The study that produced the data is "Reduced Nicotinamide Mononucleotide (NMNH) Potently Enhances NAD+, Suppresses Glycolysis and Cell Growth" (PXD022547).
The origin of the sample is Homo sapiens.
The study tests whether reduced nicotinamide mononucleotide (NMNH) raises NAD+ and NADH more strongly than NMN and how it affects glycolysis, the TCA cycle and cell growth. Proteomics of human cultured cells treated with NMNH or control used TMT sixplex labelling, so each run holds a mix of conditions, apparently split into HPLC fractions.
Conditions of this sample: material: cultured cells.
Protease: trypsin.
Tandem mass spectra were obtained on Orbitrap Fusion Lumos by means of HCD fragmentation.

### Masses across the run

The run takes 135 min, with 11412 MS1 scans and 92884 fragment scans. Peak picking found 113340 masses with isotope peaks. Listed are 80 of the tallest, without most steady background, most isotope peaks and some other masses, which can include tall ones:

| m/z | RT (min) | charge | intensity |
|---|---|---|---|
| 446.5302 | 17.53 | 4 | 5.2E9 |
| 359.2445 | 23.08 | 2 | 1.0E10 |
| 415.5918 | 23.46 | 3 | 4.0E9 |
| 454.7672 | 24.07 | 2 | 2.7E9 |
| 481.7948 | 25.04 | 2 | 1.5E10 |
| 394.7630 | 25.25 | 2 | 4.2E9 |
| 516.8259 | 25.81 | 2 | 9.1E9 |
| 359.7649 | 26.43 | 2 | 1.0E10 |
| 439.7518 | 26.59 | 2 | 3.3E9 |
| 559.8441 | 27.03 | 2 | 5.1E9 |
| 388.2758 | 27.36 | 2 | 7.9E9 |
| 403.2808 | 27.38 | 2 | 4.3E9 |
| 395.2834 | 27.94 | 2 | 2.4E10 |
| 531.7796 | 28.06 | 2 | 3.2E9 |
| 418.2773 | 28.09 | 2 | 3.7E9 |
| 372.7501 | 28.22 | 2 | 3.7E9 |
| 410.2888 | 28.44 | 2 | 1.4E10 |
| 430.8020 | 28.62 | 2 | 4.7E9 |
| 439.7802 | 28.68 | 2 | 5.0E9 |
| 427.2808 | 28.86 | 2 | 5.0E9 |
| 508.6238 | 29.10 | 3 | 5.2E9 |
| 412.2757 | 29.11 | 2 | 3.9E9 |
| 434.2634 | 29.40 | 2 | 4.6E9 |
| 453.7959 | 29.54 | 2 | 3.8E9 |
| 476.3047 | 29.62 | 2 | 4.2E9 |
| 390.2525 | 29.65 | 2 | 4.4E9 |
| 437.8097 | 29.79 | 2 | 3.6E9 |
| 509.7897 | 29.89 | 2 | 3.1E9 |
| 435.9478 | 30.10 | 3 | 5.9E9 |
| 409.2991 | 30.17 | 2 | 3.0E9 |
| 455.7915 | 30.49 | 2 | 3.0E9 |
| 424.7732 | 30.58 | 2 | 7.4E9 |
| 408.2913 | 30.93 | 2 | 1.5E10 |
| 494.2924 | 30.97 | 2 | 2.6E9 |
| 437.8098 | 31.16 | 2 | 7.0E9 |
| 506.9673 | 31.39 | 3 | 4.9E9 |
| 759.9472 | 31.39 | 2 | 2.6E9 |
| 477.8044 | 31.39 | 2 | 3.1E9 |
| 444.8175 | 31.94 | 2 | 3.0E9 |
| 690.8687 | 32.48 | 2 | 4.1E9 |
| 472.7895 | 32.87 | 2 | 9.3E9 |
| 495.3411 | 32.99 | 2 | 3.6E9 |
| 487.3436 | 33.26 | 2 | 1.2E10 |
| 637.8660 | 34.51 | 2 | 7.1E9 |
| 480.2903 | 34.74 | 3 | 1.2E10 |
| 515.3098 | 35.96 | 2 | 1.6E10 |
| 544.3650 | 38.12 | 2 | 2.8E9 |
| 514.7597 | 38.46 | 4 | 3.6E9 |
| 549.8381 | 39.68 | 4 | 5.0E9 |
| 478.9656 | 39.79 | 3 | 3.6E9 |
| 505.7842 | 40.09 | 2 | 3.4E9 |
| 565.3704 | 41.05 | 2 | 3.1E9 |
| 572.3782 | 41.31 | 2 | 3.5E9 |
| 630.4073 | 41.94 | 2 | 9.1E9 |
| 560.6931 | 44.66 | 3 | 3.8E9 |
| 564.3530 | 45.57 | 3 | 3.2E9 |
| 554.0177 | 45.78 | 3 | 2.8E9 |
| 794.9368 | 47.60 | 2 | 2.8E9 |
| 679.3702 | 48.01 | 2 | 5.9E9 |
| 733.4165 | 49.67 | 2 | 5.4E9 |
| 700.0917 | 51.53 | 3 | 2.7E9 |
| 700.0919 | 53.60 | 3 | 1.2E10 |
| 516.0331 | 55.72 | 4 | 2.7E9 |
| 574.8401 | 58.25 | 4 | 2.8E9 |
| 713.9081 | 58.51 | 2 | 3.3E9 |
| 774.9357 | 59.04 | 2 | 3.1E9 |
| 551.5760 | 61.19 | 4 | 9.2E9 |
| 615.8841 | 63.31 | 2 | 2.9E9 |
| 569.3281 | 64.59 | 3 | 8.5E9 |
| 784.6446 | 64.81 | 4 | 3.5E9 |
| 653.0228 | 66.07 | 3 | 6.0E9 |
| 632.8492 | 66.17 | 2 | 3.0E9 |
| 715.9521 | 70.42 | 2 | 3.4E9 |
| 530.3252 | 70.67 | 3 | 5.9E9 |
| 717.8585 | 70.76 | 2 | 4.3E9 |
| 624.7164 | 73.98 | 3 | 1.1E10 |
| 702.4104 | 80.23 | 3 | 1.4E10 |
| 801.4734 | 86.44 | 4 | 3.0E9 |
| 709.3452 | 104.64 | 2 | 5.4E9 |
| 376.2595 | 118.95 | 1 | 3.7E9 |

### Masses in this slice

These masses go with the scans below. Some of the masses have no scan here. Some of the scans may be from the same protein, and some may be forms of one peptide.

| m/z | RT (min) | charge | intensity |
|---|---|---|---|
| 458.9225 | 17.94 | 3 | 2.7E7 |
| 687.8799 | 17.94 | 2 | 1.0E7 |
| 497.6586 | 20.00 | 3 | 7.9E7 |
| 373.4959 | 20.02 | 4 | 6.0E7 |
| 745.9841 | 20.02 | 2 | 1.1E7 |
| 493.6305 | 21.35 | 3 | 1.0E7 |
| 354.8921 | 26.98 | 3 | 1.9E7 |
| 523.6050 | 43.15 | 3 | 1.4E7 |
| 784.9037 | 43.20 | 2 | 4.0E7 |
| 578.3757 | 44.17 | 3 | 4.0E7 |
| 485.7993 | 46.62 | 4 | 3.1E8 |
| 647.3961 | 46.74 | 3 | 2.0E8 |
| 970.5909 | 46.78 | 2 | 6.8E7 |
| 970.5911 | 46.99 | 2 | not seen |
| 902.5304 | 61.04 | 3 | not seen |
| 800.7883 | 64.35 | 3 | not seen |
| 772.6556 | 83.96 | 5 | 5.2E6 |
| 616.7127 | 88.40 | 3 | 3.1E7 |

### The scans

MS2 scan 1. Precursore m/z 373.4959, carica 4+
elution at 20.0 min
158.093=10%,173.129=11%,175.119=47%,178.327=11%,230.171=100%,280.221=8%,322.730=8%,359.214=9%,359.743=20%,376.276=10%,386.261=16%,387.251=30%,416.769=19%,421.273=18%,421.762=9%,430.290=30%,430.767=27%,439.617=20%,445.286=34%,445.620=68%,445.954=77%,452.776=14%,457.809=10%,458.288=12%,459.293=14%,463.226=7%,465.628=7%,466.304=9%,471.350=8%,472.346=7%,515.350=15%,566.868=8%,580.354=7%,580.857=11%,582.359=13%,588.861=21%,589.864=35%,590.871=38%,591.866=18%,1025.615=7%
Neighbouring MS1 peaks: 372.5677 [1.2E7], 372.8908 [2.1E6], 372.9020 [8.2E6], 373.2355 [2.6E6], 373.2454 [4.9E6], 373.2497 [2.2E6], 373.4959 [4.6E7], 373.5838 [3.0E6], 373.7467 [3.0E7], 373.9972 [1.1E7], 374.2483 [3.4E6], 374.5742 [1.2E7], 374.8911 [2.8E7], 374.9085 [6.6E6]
Peak identities:
175.119: y1 +R
359.743: y4^2 +SVK[TMT6plex]
452.776: y6^2 +GE
322.730: b2^2 +[TMT6plex]-K[TMT6plex]G
387.251: b3^2 +E
430.767: b4^2 +S
158.093: y1-17
515.350: y2-17
421.762: b4-18^2
230.171: cleaved tag
Proposed peptide: [TMT6plex]-K[TMT6plex]GESVK[TMT6plex]R [near certain, 99%]
Protein: Poly(rC)-binding protein 1 (PCBP1, Q15365)

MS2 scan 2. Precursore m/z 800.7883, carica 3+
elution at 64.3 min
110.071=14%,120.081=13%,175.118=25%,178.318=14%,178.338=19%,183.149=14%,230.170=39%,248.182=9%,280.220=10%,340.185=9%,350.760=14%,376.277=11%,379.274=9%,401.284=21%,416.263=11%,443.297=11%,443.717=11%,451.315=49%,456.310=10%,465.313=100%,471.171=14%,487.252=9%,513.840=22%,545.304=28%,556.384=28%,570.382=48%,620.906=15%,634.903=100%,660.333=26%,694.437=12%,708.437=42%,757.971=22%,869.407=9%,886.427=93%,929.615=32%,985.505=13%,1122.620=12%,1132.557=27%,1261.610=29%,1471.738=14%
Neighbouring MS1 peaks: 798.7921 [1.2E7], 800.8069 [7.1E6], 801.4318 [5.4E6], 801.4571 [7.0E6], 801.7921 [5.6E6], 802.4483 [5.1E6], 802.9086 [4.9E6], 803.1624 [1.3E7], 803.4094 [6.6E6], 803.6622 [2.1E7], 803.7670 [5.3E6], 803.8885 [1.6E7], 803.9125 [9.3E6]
Peak identities:
175.118: y1 +R
416.263: y3 +IQ
545.304: y4 +E
660.333: y5 +D
886.427: y7 +PE
443.717: y7^2
1132.557: y9 +FV
1261.610: y10 +E
1471.738: y12 +PI
350.760: b2^2 +[TMT6plex]-K[TMT6plex]L
401.284: b3^2 +T
929.615: b4 +Q
465.313: b4^2
513.840: b5^2 +P
570.382: b6^2 +I
634.903: b7^2 +E
708.437: b8^2 +F
757.971: b9^2 +V
869.407: y7-17
456.310: b4-18^2
340.185: internal PIE
471.171: internal PEDE
487.252: internal PIEF
120.081: imm(F)
230.170: cleaved tag
Proposed peptide: [TMT6plex]-K[TMT6plex]LTQPIEFVPEDEIQR [near certain, 99%]
Protein: RNA-binding protein 41 (RBM41, Q96IZ5)

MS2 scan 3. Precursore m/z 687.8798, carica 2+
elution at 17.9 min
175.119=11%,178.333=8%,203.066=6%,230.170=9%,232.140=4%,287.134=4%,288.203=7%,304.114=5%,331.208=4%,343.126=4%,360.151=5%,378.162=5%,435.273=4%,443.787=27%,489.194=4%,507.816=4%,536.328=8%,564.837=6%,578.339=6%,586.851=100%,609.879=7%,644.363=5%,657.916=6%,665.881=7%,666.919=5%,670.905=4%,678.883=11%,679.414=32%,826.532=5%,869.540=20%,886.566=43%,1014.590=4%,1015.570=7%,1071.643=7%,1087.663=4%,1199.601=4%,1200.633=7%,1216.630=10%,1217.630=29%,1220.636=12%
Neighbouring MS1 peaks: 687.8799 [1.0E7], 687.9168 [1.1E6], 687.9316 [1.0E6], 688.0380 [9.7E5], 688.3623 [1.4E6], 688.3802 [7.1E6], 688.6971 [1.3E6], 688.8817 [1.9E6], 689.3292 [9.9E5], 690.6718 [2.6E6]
Peak identities:
175.119: y1 +R
232.140: y2 +G
331.208: y3 +V
886.566: y6 +PTK[TMT6plex]
443.787: y6^2
507.816: y7^2 +Q
1071.643: y8 +G
536.328: y8^2
586.851: y9^2 +T
644.363: y10^2 +D
203.066: b2 +SD
304.114: b3 +T
489.194: b5 +GQ
1200.633: b10
869.540: y6-17
435.273: y6-17^2
578.339: y9-17^2
343.126: b4-18
287.134: internal TGQ
230.170: cleaved tag
Proposed peptide: SDTGQPTK[TMT6plex]VGR [near certain, 99%]
Protein: Serine/threonine-protein kinase WNK1 (WNK1, Q9H4A3)

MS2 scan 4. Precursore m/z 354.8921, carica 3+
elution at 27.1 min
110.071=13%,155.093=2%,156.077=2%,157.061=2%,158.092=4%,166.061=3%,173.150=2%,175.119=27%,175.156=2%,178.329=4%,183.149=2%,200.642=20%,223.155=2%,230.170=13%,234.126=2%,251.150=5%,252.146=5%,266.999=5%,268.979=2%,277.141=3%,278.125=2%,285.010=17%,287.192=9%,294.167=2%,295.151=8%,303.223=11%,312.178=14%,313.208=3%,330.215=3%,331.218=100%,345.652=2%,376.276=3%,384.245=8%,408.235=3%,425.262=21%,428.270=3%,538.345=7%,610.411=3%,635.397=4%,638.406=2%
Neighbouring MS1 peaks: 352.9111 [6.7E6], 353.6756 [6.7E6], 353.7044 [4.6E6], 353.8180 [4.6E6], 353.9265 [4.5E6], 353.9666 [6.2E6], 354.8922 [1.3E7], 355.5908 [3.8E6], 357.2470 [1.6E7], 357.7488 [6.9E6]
Peak identities:
175.119: y1 +R
312.178: y2 +H
425.262: y3 +I
538.345: y4 +I
635.397: y5 +P
331.218: b1 +[TMT6plex]-T
428.270: b2 +P
638.406: b4 +PI
158.092: y1-17
294.167: y2-18
295.151: y2-17
408.235: y3-17
303.223: a1
610.411: a4
223.155: internal IH-28
251.150: internal IH
110.071: imm(H)
230.170: cleaved tag
Proposed peptide: [TMT6plex]-TPPIIHR [near certain, 99%]
Protein: Serine/threonine-protein kinase WNK1 (WNK1, Q9H4A3) (or a close relative)

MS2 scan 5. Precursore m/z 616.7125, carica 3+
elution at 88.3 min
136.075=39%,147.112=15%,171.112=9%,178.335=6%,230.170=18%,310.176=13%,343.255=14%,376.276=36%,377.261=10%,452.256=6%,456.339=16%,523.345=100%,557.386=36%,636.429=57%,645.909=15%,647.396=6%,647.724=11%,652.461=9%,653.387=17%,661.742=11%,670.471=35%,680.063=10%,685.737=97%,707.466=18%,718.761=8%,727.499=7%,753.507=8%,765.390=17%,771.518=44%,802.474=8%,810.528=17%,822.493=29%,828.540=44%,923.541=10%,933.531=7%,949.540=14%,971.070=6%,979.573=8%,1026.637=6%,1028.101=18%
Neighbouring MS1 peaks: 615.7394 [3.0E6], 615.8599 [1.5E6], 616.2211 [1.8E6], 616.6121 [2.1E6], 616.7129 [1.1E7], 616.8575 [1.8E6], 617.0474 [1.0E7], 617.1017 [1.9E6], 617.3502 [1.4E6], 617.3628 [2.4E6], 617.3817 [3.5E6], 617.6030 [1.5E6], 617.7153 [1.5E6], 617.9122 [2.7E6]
Peak identities:
376.276: y1 +K[TMT6plex]
523.345: y2 +F
636.429: y3 +I
707.466: y4 +A
822.493: y5 +N[Deamidated]
923.541: y6 +T
343.255: b1 +[TMT6plex]-I
456.339: b2 +I
557.386: b3 +T
670.471: b4 +L
771.518: b5 +T
828.540: b6 +G
1026.637: b8 +PT
652.461: b4-18
753.507: b5-18
810.528: b6-18
230.170: cleaved tag
Proposed peptide: [TMT6plex]-IITLTGPTN[Deamidated]AIFK[TMT6plex] [near certain, 99%]
Protein: Poly(rC)-binding protein 1 (PCBP1, Q15365)

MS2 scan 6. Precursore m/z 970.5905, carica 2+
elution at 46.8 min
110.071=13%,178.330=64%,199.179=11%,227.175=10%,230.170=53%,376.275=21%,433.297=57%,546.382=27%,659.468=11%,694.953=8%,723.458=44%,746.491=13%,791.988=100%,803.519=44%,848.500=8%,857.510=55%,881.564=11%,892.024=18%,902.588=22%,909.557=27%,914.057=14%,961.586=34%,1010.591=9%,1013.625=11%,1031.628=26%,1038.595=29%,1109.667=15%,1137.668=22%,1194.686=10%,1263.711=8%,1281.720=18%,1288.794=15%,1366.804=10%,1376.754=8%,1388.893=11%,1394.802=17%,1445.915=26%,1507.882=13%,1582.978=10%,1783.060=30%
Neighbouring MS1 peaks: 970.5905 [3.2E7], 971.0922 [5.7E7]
Peak identities:
376.275: y1 +K[TMT6plex]
433.297: y2 +G
546.382: y3 +I
659.468: y4 +I
746.491: y5 +S
803.519: y6 +G
902.588: y7 +V
1031.628: y8 +E
1388.893: y9 +K[TMT6plex]
694.953: y9^2
1445.915: y10 +G
723.458: y10^2
1582.978: y11 +H
791.988: y11^2
857.510: y12^2 +M
914.057: y13^2 +L
227.175: b2 +LL
909.557: b6
1038.595: b7 +E
1137.668: b8 +V
1194.686: b9 +G
1281.720: b10 +S
1394.802: b11 +I
1507.882: b12 +I
1013.625: y8-18
848.500: y12-18^2
1263.711: b10-18
199.179: a2
881.564: a6
1109.667: a8
1366.804: a11
961.586: parent-18^2
110.071: imm(H)
230.170: cleaved tag
Proposed peptide: LLMHGK[TMT6plex]EVGSIIGK[TMT6plex] [near certain, 99%]
Protein: Poly(rC)-binding protein 1 (PCBP1, Q15365) (or a close relative)

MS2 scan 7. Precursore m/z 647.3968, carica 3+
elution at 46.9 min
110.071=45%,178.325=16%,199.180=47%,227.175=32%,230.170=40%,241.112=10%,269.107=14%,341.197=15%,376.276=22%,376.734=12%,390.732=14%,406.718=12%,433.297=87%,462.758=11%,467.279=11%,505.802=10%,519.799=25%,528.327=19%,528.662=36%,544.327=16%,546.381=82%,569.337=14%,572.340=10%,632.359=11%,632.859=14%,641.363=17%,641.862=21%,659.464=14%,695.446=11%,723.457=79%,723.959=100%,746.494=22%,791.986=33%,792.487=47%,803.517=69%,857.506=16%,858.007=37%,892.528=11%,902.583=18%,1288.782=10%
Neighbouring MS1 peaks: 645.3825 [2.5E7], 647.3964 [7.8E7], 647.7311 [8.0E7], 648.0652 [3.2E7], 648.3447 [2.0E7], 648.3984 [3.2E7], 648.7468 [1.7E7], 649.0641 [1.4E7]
Same neutral mass as scan 6, in a different charge state and at about the same time. Recurring here: that scan's y3, y4, y5, y6, y7, y10^2, y11^2 and y12^2.
Peak identities:
376.276: y1 +K[TMT6plex]
433.297: y2 +G
546.381: y3 +I
659.464: y4 +I
746.494: y5 +S
803.517: y6 +G
902.583: y7 +V
723.457: y10^2 +GK[TMT6plex]E
791.986: y11^2 +H
528.327: y11^3
857.506: y12^2 +M
227.175: b2 +LL
519.799: b7^2
569.337: b8^2 +V
641.363: b10^2 +GS
892.528: b6-17
632.359: b10-18^2
199.180: a2
241.112: internal MH-28
269.107: internal MH
544.327: internal GK[TMT6plex]E
110.071: imm(H)
230.170: cleaved tag
528.662: y11^3+i
632.859: b10-18^2+i
641.862: b10^2+i
723.959: y10^2+i
792.487: y11^2+i
Proposed peptide: LLMHGK[TMT6plex]EVGSIIGK[TMT6plex] [near certain, 99%]
Protein: Poly(rC)-binding protein 1 (PCBP1, Q15365) (or a close relative)

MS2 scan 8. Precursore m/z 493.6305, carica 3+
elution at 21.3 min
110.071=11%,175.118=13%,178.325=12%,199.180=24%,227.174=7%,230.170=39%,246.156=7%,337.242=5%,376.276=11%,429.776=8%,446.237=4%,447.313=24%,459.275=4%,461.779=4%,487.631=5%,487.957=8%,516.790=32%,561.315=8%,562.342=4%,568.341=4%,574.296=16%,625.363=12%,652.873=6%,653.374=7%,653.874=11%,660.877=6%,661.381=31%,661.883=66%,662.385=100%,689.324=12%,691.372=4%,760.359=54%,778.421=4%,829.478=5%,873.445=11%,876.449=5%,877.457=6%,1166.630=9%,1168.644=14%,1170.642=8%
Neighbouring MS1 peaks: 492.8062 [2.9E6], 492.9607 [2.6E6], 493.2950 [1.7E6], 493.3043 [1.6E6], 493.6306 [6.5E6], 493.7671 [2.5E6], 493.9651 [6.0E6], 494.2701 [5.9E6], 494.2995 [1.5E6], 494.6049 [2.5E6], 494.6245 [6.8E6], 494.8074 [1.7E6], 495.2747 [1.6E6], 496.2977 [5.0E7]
Peak identities:
376.276: y1 +K[TMT6plex]
447.313: y2 +A
562.342: y3 +D
778.421: y5 +SE
568.341: y6^2 +K[TMT6plex]
459.275: b4^2
516.790: b5^2 +D
487.631: parent-18^3
487.957: parent-17^3
230.170: cleaved tag
Proposed peptide: [TMT6plex]-NK[TMT6plex]SEDAK[TMT6plex] [near certain, 99%]
Protein: Serine/threonine-protein kinase WNK1 (WNK1, Q9H4A3)

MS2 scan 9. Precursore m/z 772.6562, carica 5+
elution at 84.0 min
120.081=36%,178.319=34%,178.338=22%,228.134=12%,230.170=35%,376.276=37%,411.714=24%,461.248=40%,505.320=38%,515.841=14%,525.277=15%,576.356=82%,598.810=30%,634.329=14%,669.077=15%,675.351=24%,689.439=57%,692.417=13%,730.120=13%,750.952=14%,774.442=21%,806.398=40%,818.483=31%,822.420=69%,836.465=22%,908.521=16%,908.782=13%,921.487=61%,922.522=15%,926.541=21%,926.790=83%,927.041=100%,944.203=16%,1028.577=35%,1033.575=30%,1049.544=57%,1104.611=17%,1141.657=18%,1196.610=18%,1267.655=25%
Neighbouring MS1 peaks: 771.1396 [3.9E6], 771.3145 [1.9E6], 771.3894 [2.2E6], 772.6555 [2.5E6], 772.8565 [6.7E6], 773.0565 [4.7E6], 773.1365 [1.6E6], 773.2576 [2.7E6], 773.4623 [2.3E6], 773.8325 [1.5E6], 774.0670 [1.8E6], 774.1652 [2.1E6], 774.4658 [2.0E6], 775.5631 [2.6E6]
Peak identities:
836.465: y12^2
774.442: b11^2
692.417: b14^3 +K[TMT6plex]VA
120.081: imm(F)
230.170: cleaved tag
Proposed peptide: [TMT6plex]-VTSGVK[TMT6plex]PASFDK[TMT6plex]VAIPEVK[TMT6plex]EIIEGC[Carbamidomethyl]IR [toss-up, 60%]
Protein: Serine/threonine-protein kinase WNK1 (WNK1, Q9H4A3), if the peptide is right

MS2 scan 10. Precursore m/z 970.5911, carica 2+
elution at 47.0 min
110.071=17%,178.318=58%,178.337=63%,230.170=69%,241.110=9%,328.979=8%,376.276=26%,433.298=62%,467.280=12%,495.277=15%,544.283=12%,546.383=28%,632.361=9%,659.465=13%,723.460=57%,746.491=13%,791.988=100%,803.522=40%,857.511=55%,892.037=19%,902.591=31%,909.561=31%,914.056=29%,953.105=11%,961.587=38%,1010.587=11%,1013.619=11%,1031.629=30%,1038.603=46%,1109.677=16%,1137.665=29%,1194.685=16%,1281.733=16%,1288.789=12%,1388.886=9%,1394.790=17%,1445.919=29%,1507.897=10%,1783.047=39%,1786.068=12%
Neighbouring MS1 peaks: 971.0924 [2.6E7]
The same neutral mass as scan 7, in a different charge state and at about the same time. The peaks in common include scan 7's y3, y4, y5, y6, y7, y10^2, y11^2 and y12^2.
Peak identities:
376.276: y1 +K[TMT6plex]
433.298: y2 +G
546.383: y3 +I
659.465: y4 +I
746.491: y5 +S
803.522: y6 +G
902.591: y7 +V
1031.629: y8 +E
1388.886: y9 +K[TMT6plex]
1445.919: y10 +G
723.460: y10^2
791.988: y11^2 +H
857.511: y12^2 +M
914.056: y13^2 +L
495.277: b4
909.561: b6 +GK[TMT6plex]
1038.603: b7 +E
1137.665: b8 +V
1194.685: b9 +G
1281.733: b10 +S
1394.790: b11 +I
1507.897: b12 +I
1013.619: y8-18
632.361: b10-18^2
467.280: a4
1109.677: a8
961.587: parent-18^2
110.071: imm(H)
230.170: cleaved tag
Proposed peptide: LLMHGK[TMT6plex]EVGSIIGK[TMT6plex] [near certain, 99%]
Protein: Poly(rC)-binding protein 1 (PCBP1, Q15365) (or a close relative)

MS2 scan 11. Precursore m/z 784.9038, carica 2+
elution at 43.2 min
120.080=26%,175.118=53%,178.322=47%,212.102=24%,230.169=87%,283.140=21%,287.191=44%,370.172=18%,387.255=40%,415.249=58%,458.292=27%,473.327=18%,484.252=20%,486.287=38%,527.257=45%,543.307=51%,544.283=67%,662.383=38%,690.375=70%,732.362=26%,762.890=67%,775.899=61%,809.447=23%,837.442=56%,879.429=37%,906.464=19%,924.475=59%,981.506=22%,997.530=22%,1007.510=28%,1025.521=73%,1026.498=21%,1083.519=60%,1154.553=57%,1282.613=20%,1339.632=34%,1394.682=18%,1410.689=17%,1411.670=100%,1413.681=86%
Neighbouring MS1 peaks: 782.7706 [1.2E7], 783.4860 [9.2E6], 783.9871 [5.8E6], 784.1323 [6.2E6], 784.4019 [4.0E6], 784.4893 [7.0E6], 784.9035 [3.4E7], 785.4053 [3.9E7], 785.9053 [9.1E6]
Peak identities:
175.118: y1 +R
544.283: y6
732.362: y8 +ST
879.429: y9 +F
1026.498: y10 +F
1083.519: y11 +G
1154.553: y12 +A
1282.613: y13 +Q
287.191: b1 +[TMT6plex]-G
415.249: b2 +Q
486.287: b3 +A
543.307: b4 +G
690.375: b5 +F
837.442: b6 +F
924.475: b7 +S
1025.521: b8 +T
1394.682: b13
527.257: y6-17
906.464: b7-18
1007.510: b8-18
387.255: a2
458.292: a3
662.383: a5
809.447: a6
997.530: a8
775.899: parent-18^2
212.102: internal PGG
283.140: internal PGGA
370.172: internal PGGAS
120.080: imm(F)
230.169: cleaved tag
Proposed peptide: [TMT6plex]-GQAGFFSTPGGASR [near certain, 99%]
Protein: Exocyst complex component 8 (EXOC8, Q8IYI6)

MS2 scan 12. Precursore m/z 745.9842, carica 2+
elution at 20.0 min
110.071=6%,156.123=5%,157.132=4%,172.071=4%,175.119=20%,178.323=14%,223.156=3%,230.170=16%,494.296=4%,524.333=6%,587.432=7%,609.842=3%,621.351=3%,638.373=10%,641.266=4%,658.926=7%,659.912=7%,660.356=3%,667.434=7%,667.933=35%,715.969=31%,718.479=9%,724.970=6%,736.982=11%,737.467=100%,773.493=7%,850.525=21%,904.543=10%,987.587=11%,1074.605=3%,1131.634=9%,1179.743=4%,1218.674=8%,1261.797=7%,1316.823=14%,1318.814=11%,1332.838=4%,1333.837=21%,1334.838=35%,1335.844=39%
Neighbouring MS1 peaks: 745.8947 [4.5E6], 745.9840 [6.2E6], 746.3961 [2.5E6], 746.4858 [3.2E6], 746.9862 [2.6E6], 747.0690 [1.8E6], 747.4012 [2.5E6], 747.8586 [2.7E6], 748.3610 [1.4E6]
Peak identities:
175.119: y1 +R
718.479: y4 +SVK[TMT6plex]
904.543: y6 +GE
587.432: b1 +[TMT6plex]-K[TMT6plex]
773.493: b3 +GE
658.926: b6^2 +SVK[TMT6plex]
736.982: parent-18^2
737.467: parent-17^2
230.170: cleaved tag
Proposed peptide: [TMT6plex]-K[TMT6plex]GESVK[TMT6plex]R [very likely, 90%]
Protein: Poly(rC)-binding protein 1 (PCBP1, Q15365)

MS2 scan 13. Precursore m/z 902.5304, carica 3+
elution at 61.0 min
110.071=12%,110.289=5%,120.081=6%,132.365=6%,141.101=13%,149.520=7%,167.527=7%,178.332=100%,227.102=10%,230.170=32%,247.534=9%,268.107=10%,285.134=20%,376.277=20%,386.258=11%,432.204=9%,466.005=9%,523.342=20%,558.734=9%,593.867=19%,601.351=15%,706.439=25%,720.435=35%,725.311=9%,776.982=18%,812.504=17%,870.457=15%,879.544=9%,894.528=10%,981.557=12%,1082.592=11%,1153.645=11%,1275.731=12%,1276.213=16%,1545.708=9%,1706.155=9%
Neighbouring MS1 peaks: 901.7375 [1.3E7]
Peak identities:
376.277: y1 +K[TMT6plex]
523.342: y2 +F
894.528: y7
981.557: y8 +S
1082.592: y9 +T
1153.645: y10 +A
386.258: b2 +[TMT6plex]-GV
601.351: b4 +SQ
593.867: b7^2 +VK[TMT6plex]E
720.435: b10^2 +GPV
776.982: b11^2 +L
812.504: b12^2 +A
120.081: imm(F)
230.170: cleaved tag
Proposed peptide: [TMT6plex]-GVSQVK[TMT6plex]EGPVLATSSGAGVFK[TMT6plex] [near certain, 99%]
Protein: Serine/threonine-protein kinase WNK1 (WNK1, Q9H4A3)

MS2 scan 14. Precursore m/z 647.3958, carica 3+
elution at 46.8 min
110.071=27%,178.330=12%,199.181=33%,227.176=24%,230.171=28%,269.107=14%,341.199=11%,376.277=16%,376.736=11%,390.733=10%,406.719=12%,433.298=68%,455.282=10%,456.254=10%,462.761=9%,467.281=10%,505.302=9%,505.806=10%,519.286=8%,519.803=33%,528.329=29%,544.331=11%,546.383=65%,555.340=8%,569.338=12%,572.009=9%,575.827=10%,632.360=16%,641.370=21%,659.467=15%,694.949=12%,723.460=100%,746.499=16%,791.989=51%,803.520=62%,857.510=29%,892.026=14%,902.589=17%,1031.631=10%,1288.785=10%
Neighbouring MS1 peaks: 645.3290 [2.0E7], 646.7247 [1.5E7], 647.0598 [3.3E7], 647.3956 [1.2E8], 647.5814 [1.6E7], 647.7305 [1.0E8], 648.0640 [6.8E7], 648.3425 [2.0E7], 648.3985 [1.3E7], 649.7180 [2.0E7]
Same neutral mass as scan 6, at another charge and at about the same time. The peaks in common include that scan's y5, y6, y7, y8, y9^2, y10^2, y11^2 and y12^2.
Peak identities:
376.277: y1 +K[TMT6plex]
433.298: y2 +G
546.383: y3 +I
659.467: y4 +I
746.499: y5 +S
803.520: y6 +G
902.589: y7 +V
1031.631: y8 +E
694.949: y9^2 +K[TMT6plex]
723.460: y10^2 +G
791.989: y11^2 +H
528.329: y11^3
857.510: y12^2 +M
572.009: y12^3
227.176: b2 +LL
455.282: b6^2
519.803: b7^2 +E
569.338: b8^2 +V
641.370: b10^2 +GS
632.360: b10-18^2
199.181: a2
269.107: internal MH
544.331: internal GK[TMT6plex]E
110.071: imm(H)
230.171: cleaved tag
Proposed peptide: LLMHGK[TMT6plex]EVGSIIGK[TMT6plex] [near certain, 99%]
Protein: Poly(rC)-binding protein 1 (PCBP1, Q15365) (or a close relative)

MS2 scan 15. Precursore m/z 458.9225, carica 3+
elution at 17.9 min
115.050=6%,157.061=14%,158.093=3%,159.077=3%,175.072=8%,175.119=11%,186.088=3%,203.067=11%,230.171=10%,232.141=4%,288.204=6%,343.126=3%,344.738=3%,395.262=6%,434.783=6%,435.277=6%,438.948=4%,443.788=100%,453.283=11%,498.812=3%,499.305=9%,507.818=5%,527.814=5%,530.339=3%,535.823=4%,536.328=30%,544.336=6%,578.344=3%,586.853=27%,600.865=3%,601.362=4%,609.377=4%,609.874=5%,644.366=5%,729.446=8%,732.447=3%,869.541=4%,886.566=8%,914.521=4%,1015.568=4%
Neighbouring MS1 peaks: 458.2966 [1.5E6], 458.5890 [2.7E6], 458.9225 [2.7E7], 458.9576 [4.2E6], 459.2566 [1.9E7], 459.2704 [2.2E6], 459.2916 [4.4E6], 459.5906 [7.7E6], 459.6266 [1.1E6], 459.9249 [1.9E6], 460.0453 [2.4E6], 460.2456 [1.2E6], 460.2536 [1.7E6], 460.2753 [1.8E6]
Same neutral mass as scan 3, in a different charge state and at about the same time. The peaks in common include that scan's y1, y2, y6, y6^2, y7^2, y8^2, y9^2 and y10^2.
Peak identities:
175.119: y1 +R
232.141: y2 +G
344.738: y4^2 +K[TMT6plex]V
395.262: y5^2 +T
886.566: y6 +P
443.788: y6^2
507.818: y7^2 +Q
536.328: y8^2 +G
586.853: y9^2 +T
644.366: y10^2 +D
203.067: b2 +SD
158.093: y1-17
869.541: y6-17
434.783: y6-18^2
435.277: y6-17^2
498.812: y7-18^2
499.305: y7-17^2
527.814: y8-17^2
578.344: y9-17^2
343.126: b4-18
175.072: a2
159.077: internal TG
186.088: internal GQ
230.171: cleaved tag
Proposed peptide: SDTGQPTK[TMT6plex]VGR [near certain, 99%]
Protein: Serine/threonine-protein kinase WNK1 (WNK1, Q9H4A3)

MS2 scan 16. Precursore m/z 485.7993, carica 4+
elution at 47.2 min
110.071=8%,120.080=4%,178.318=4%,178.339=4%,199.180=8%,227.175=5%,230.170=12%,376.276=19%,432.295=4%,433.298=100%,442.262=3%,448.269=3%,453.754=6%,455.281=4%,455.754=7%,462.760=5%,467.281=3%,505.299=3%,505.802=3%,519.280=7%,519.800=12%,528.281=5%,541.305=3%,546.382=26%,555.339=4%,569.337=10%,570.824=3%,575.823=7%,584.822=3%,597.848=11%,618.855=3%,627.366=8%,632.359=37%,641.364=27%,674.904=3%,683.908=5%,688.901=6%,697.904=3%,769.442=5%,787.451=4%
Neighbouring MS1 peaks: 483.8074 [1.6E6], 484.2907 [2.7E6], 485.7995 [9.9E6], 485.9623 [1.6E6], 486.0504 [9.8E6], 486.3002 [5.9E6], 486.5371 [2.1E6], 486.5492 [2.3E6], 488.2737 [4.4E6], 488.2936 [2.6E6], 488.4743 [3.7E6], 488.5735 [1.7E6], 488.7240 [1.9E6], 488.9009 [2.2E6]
The same neutral mass as scan 10, at another charge and at about the same time. Recurring here: scan 10's y1, y2 and y3.
Peak identities:
376.276: y1 +K[TMT6plex]
433.298: y2 +G
546.382: y3 +I
227.175: b2 +LL
455.281: b6^2
519.800: b7^2 +E
569.337: b8^2 +V
597.848: b9^2 +G
641.364: b10^2 +S
697.904: b11^2 +I
632.359: b10-18^2
688.901: b11-18^2
199.180: a2
110.071: imm(H)
230.170: cleaved tag
Proposed peptide: LLMHGK[TMT6plex]EVGSIIGK[TMT6plex] [near certain, 99%]
Protein: Poly(rC)-binding protein 1 (PCBP1, Q15365) (or a close relative)

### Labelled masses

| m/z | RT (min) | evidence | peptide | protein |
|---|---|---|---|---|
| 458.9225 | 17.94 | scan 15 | SDTGQPTK[TMT6plex]VGR | WNK1 |
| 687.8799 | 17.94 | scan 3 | SDTGQPTK[TMT6plex]VGR | WNK1 |
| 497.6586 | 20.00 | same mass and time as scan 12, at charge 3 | [TMT6plex]-K[TMT6plex]GESVK[TMT6plex]R | PCBP1 |
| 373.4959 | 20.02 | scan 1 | [TMT6plex]-K[TMT6plex]GESVK[TMT6plex]R | PCBP1 |
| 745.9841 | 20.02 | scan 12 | [TMT6plex]-K[TMT6plex]GESVK[TMT6plex]R | PCBP1 |
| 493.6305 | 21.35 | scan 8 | [TMT6plex]-NK[TMT6plex]SEDAK[TMT6plex] | WNK1 |
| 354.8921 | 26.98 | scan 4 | [TMT6plex]-TPPIIHR | WNK1 (or a close relative) |
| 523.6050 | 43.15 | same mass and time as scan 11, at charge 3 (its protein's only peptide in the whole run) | [TMT6plex]-GQAGFFSTPGGASR | EXOC8 (rests on one peptide) |
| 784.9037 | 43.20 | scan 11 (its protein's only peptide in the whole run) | [TMT6plex]-GQAGFFSTPGGASR | EXOC8 (rests on one peptide) |
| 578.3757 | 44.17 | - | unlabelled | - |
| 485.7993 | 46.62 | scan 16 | LLMHGK[TMT6plex]EVGSIIGK[TMT6plex] | PCBP1 (or a close relative) |
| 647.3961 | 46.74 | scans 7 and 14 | LLMHGK[TMT6plex]EVGSIIGK[TMT6plex] | PCBP1 (or a close relative) |
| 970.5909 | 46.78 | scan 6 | LLMHGK[TMT6plex]EVGSIIGK[TMT6plex] | PCBP1 (or a close relative) |
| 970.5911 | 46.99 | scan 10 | LLMHGK[TMT6plex]EVGSIIGK[TMT6plex] | PCBP1 (or a close relative) |
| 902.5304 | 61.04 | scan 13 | [TMT6plex]-GVSQVK[TMT6plex]EGPVLATSSGAGVFK[TMT6plex] | WNK1 |
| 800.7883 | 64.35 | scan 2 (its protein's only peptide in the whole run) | [TMT6plex]-K[TMT6plex]LTQPIEFVPEDEIQR | RBM41 (rests on one peptide) |
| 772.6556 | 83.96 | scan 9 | [TMT6plex]-VTSGVK[TMT6plex]PASFDK[TMT6plex]VAIPEVK[TMT6plex]EIIEGC[Carbamidomethyl]IR (uncertain) | WNK1, if the peptide is right |
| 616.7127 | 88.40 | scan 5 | [TMT6plex]-IITLTGPTN[Deamidated]AIFK[TMT6plex] | PCBP1 |

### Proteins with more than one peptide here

- Scans 1, 5, 6, 7, 10, 12, 14 and 16: 3 peptides of Poly(rC)-binding protein 1 (PCBP1, Q15365). These scans cover residues 18-38 and 58-70 of its 356 residues. 1 of the peptides could also come from a close relative.
- Scans 3, 4, 8, 13 and 15: 4 peptides of Serine/threonine-protein kinase WNK1 (WNK1, Q9H4A3). These scans cover residues 342-348, 1836-1856, 1875-1881 and 1935-1945 of its 2382 residues. 1 of the peptides could also come from a close relative. Scan 9 may belong here too.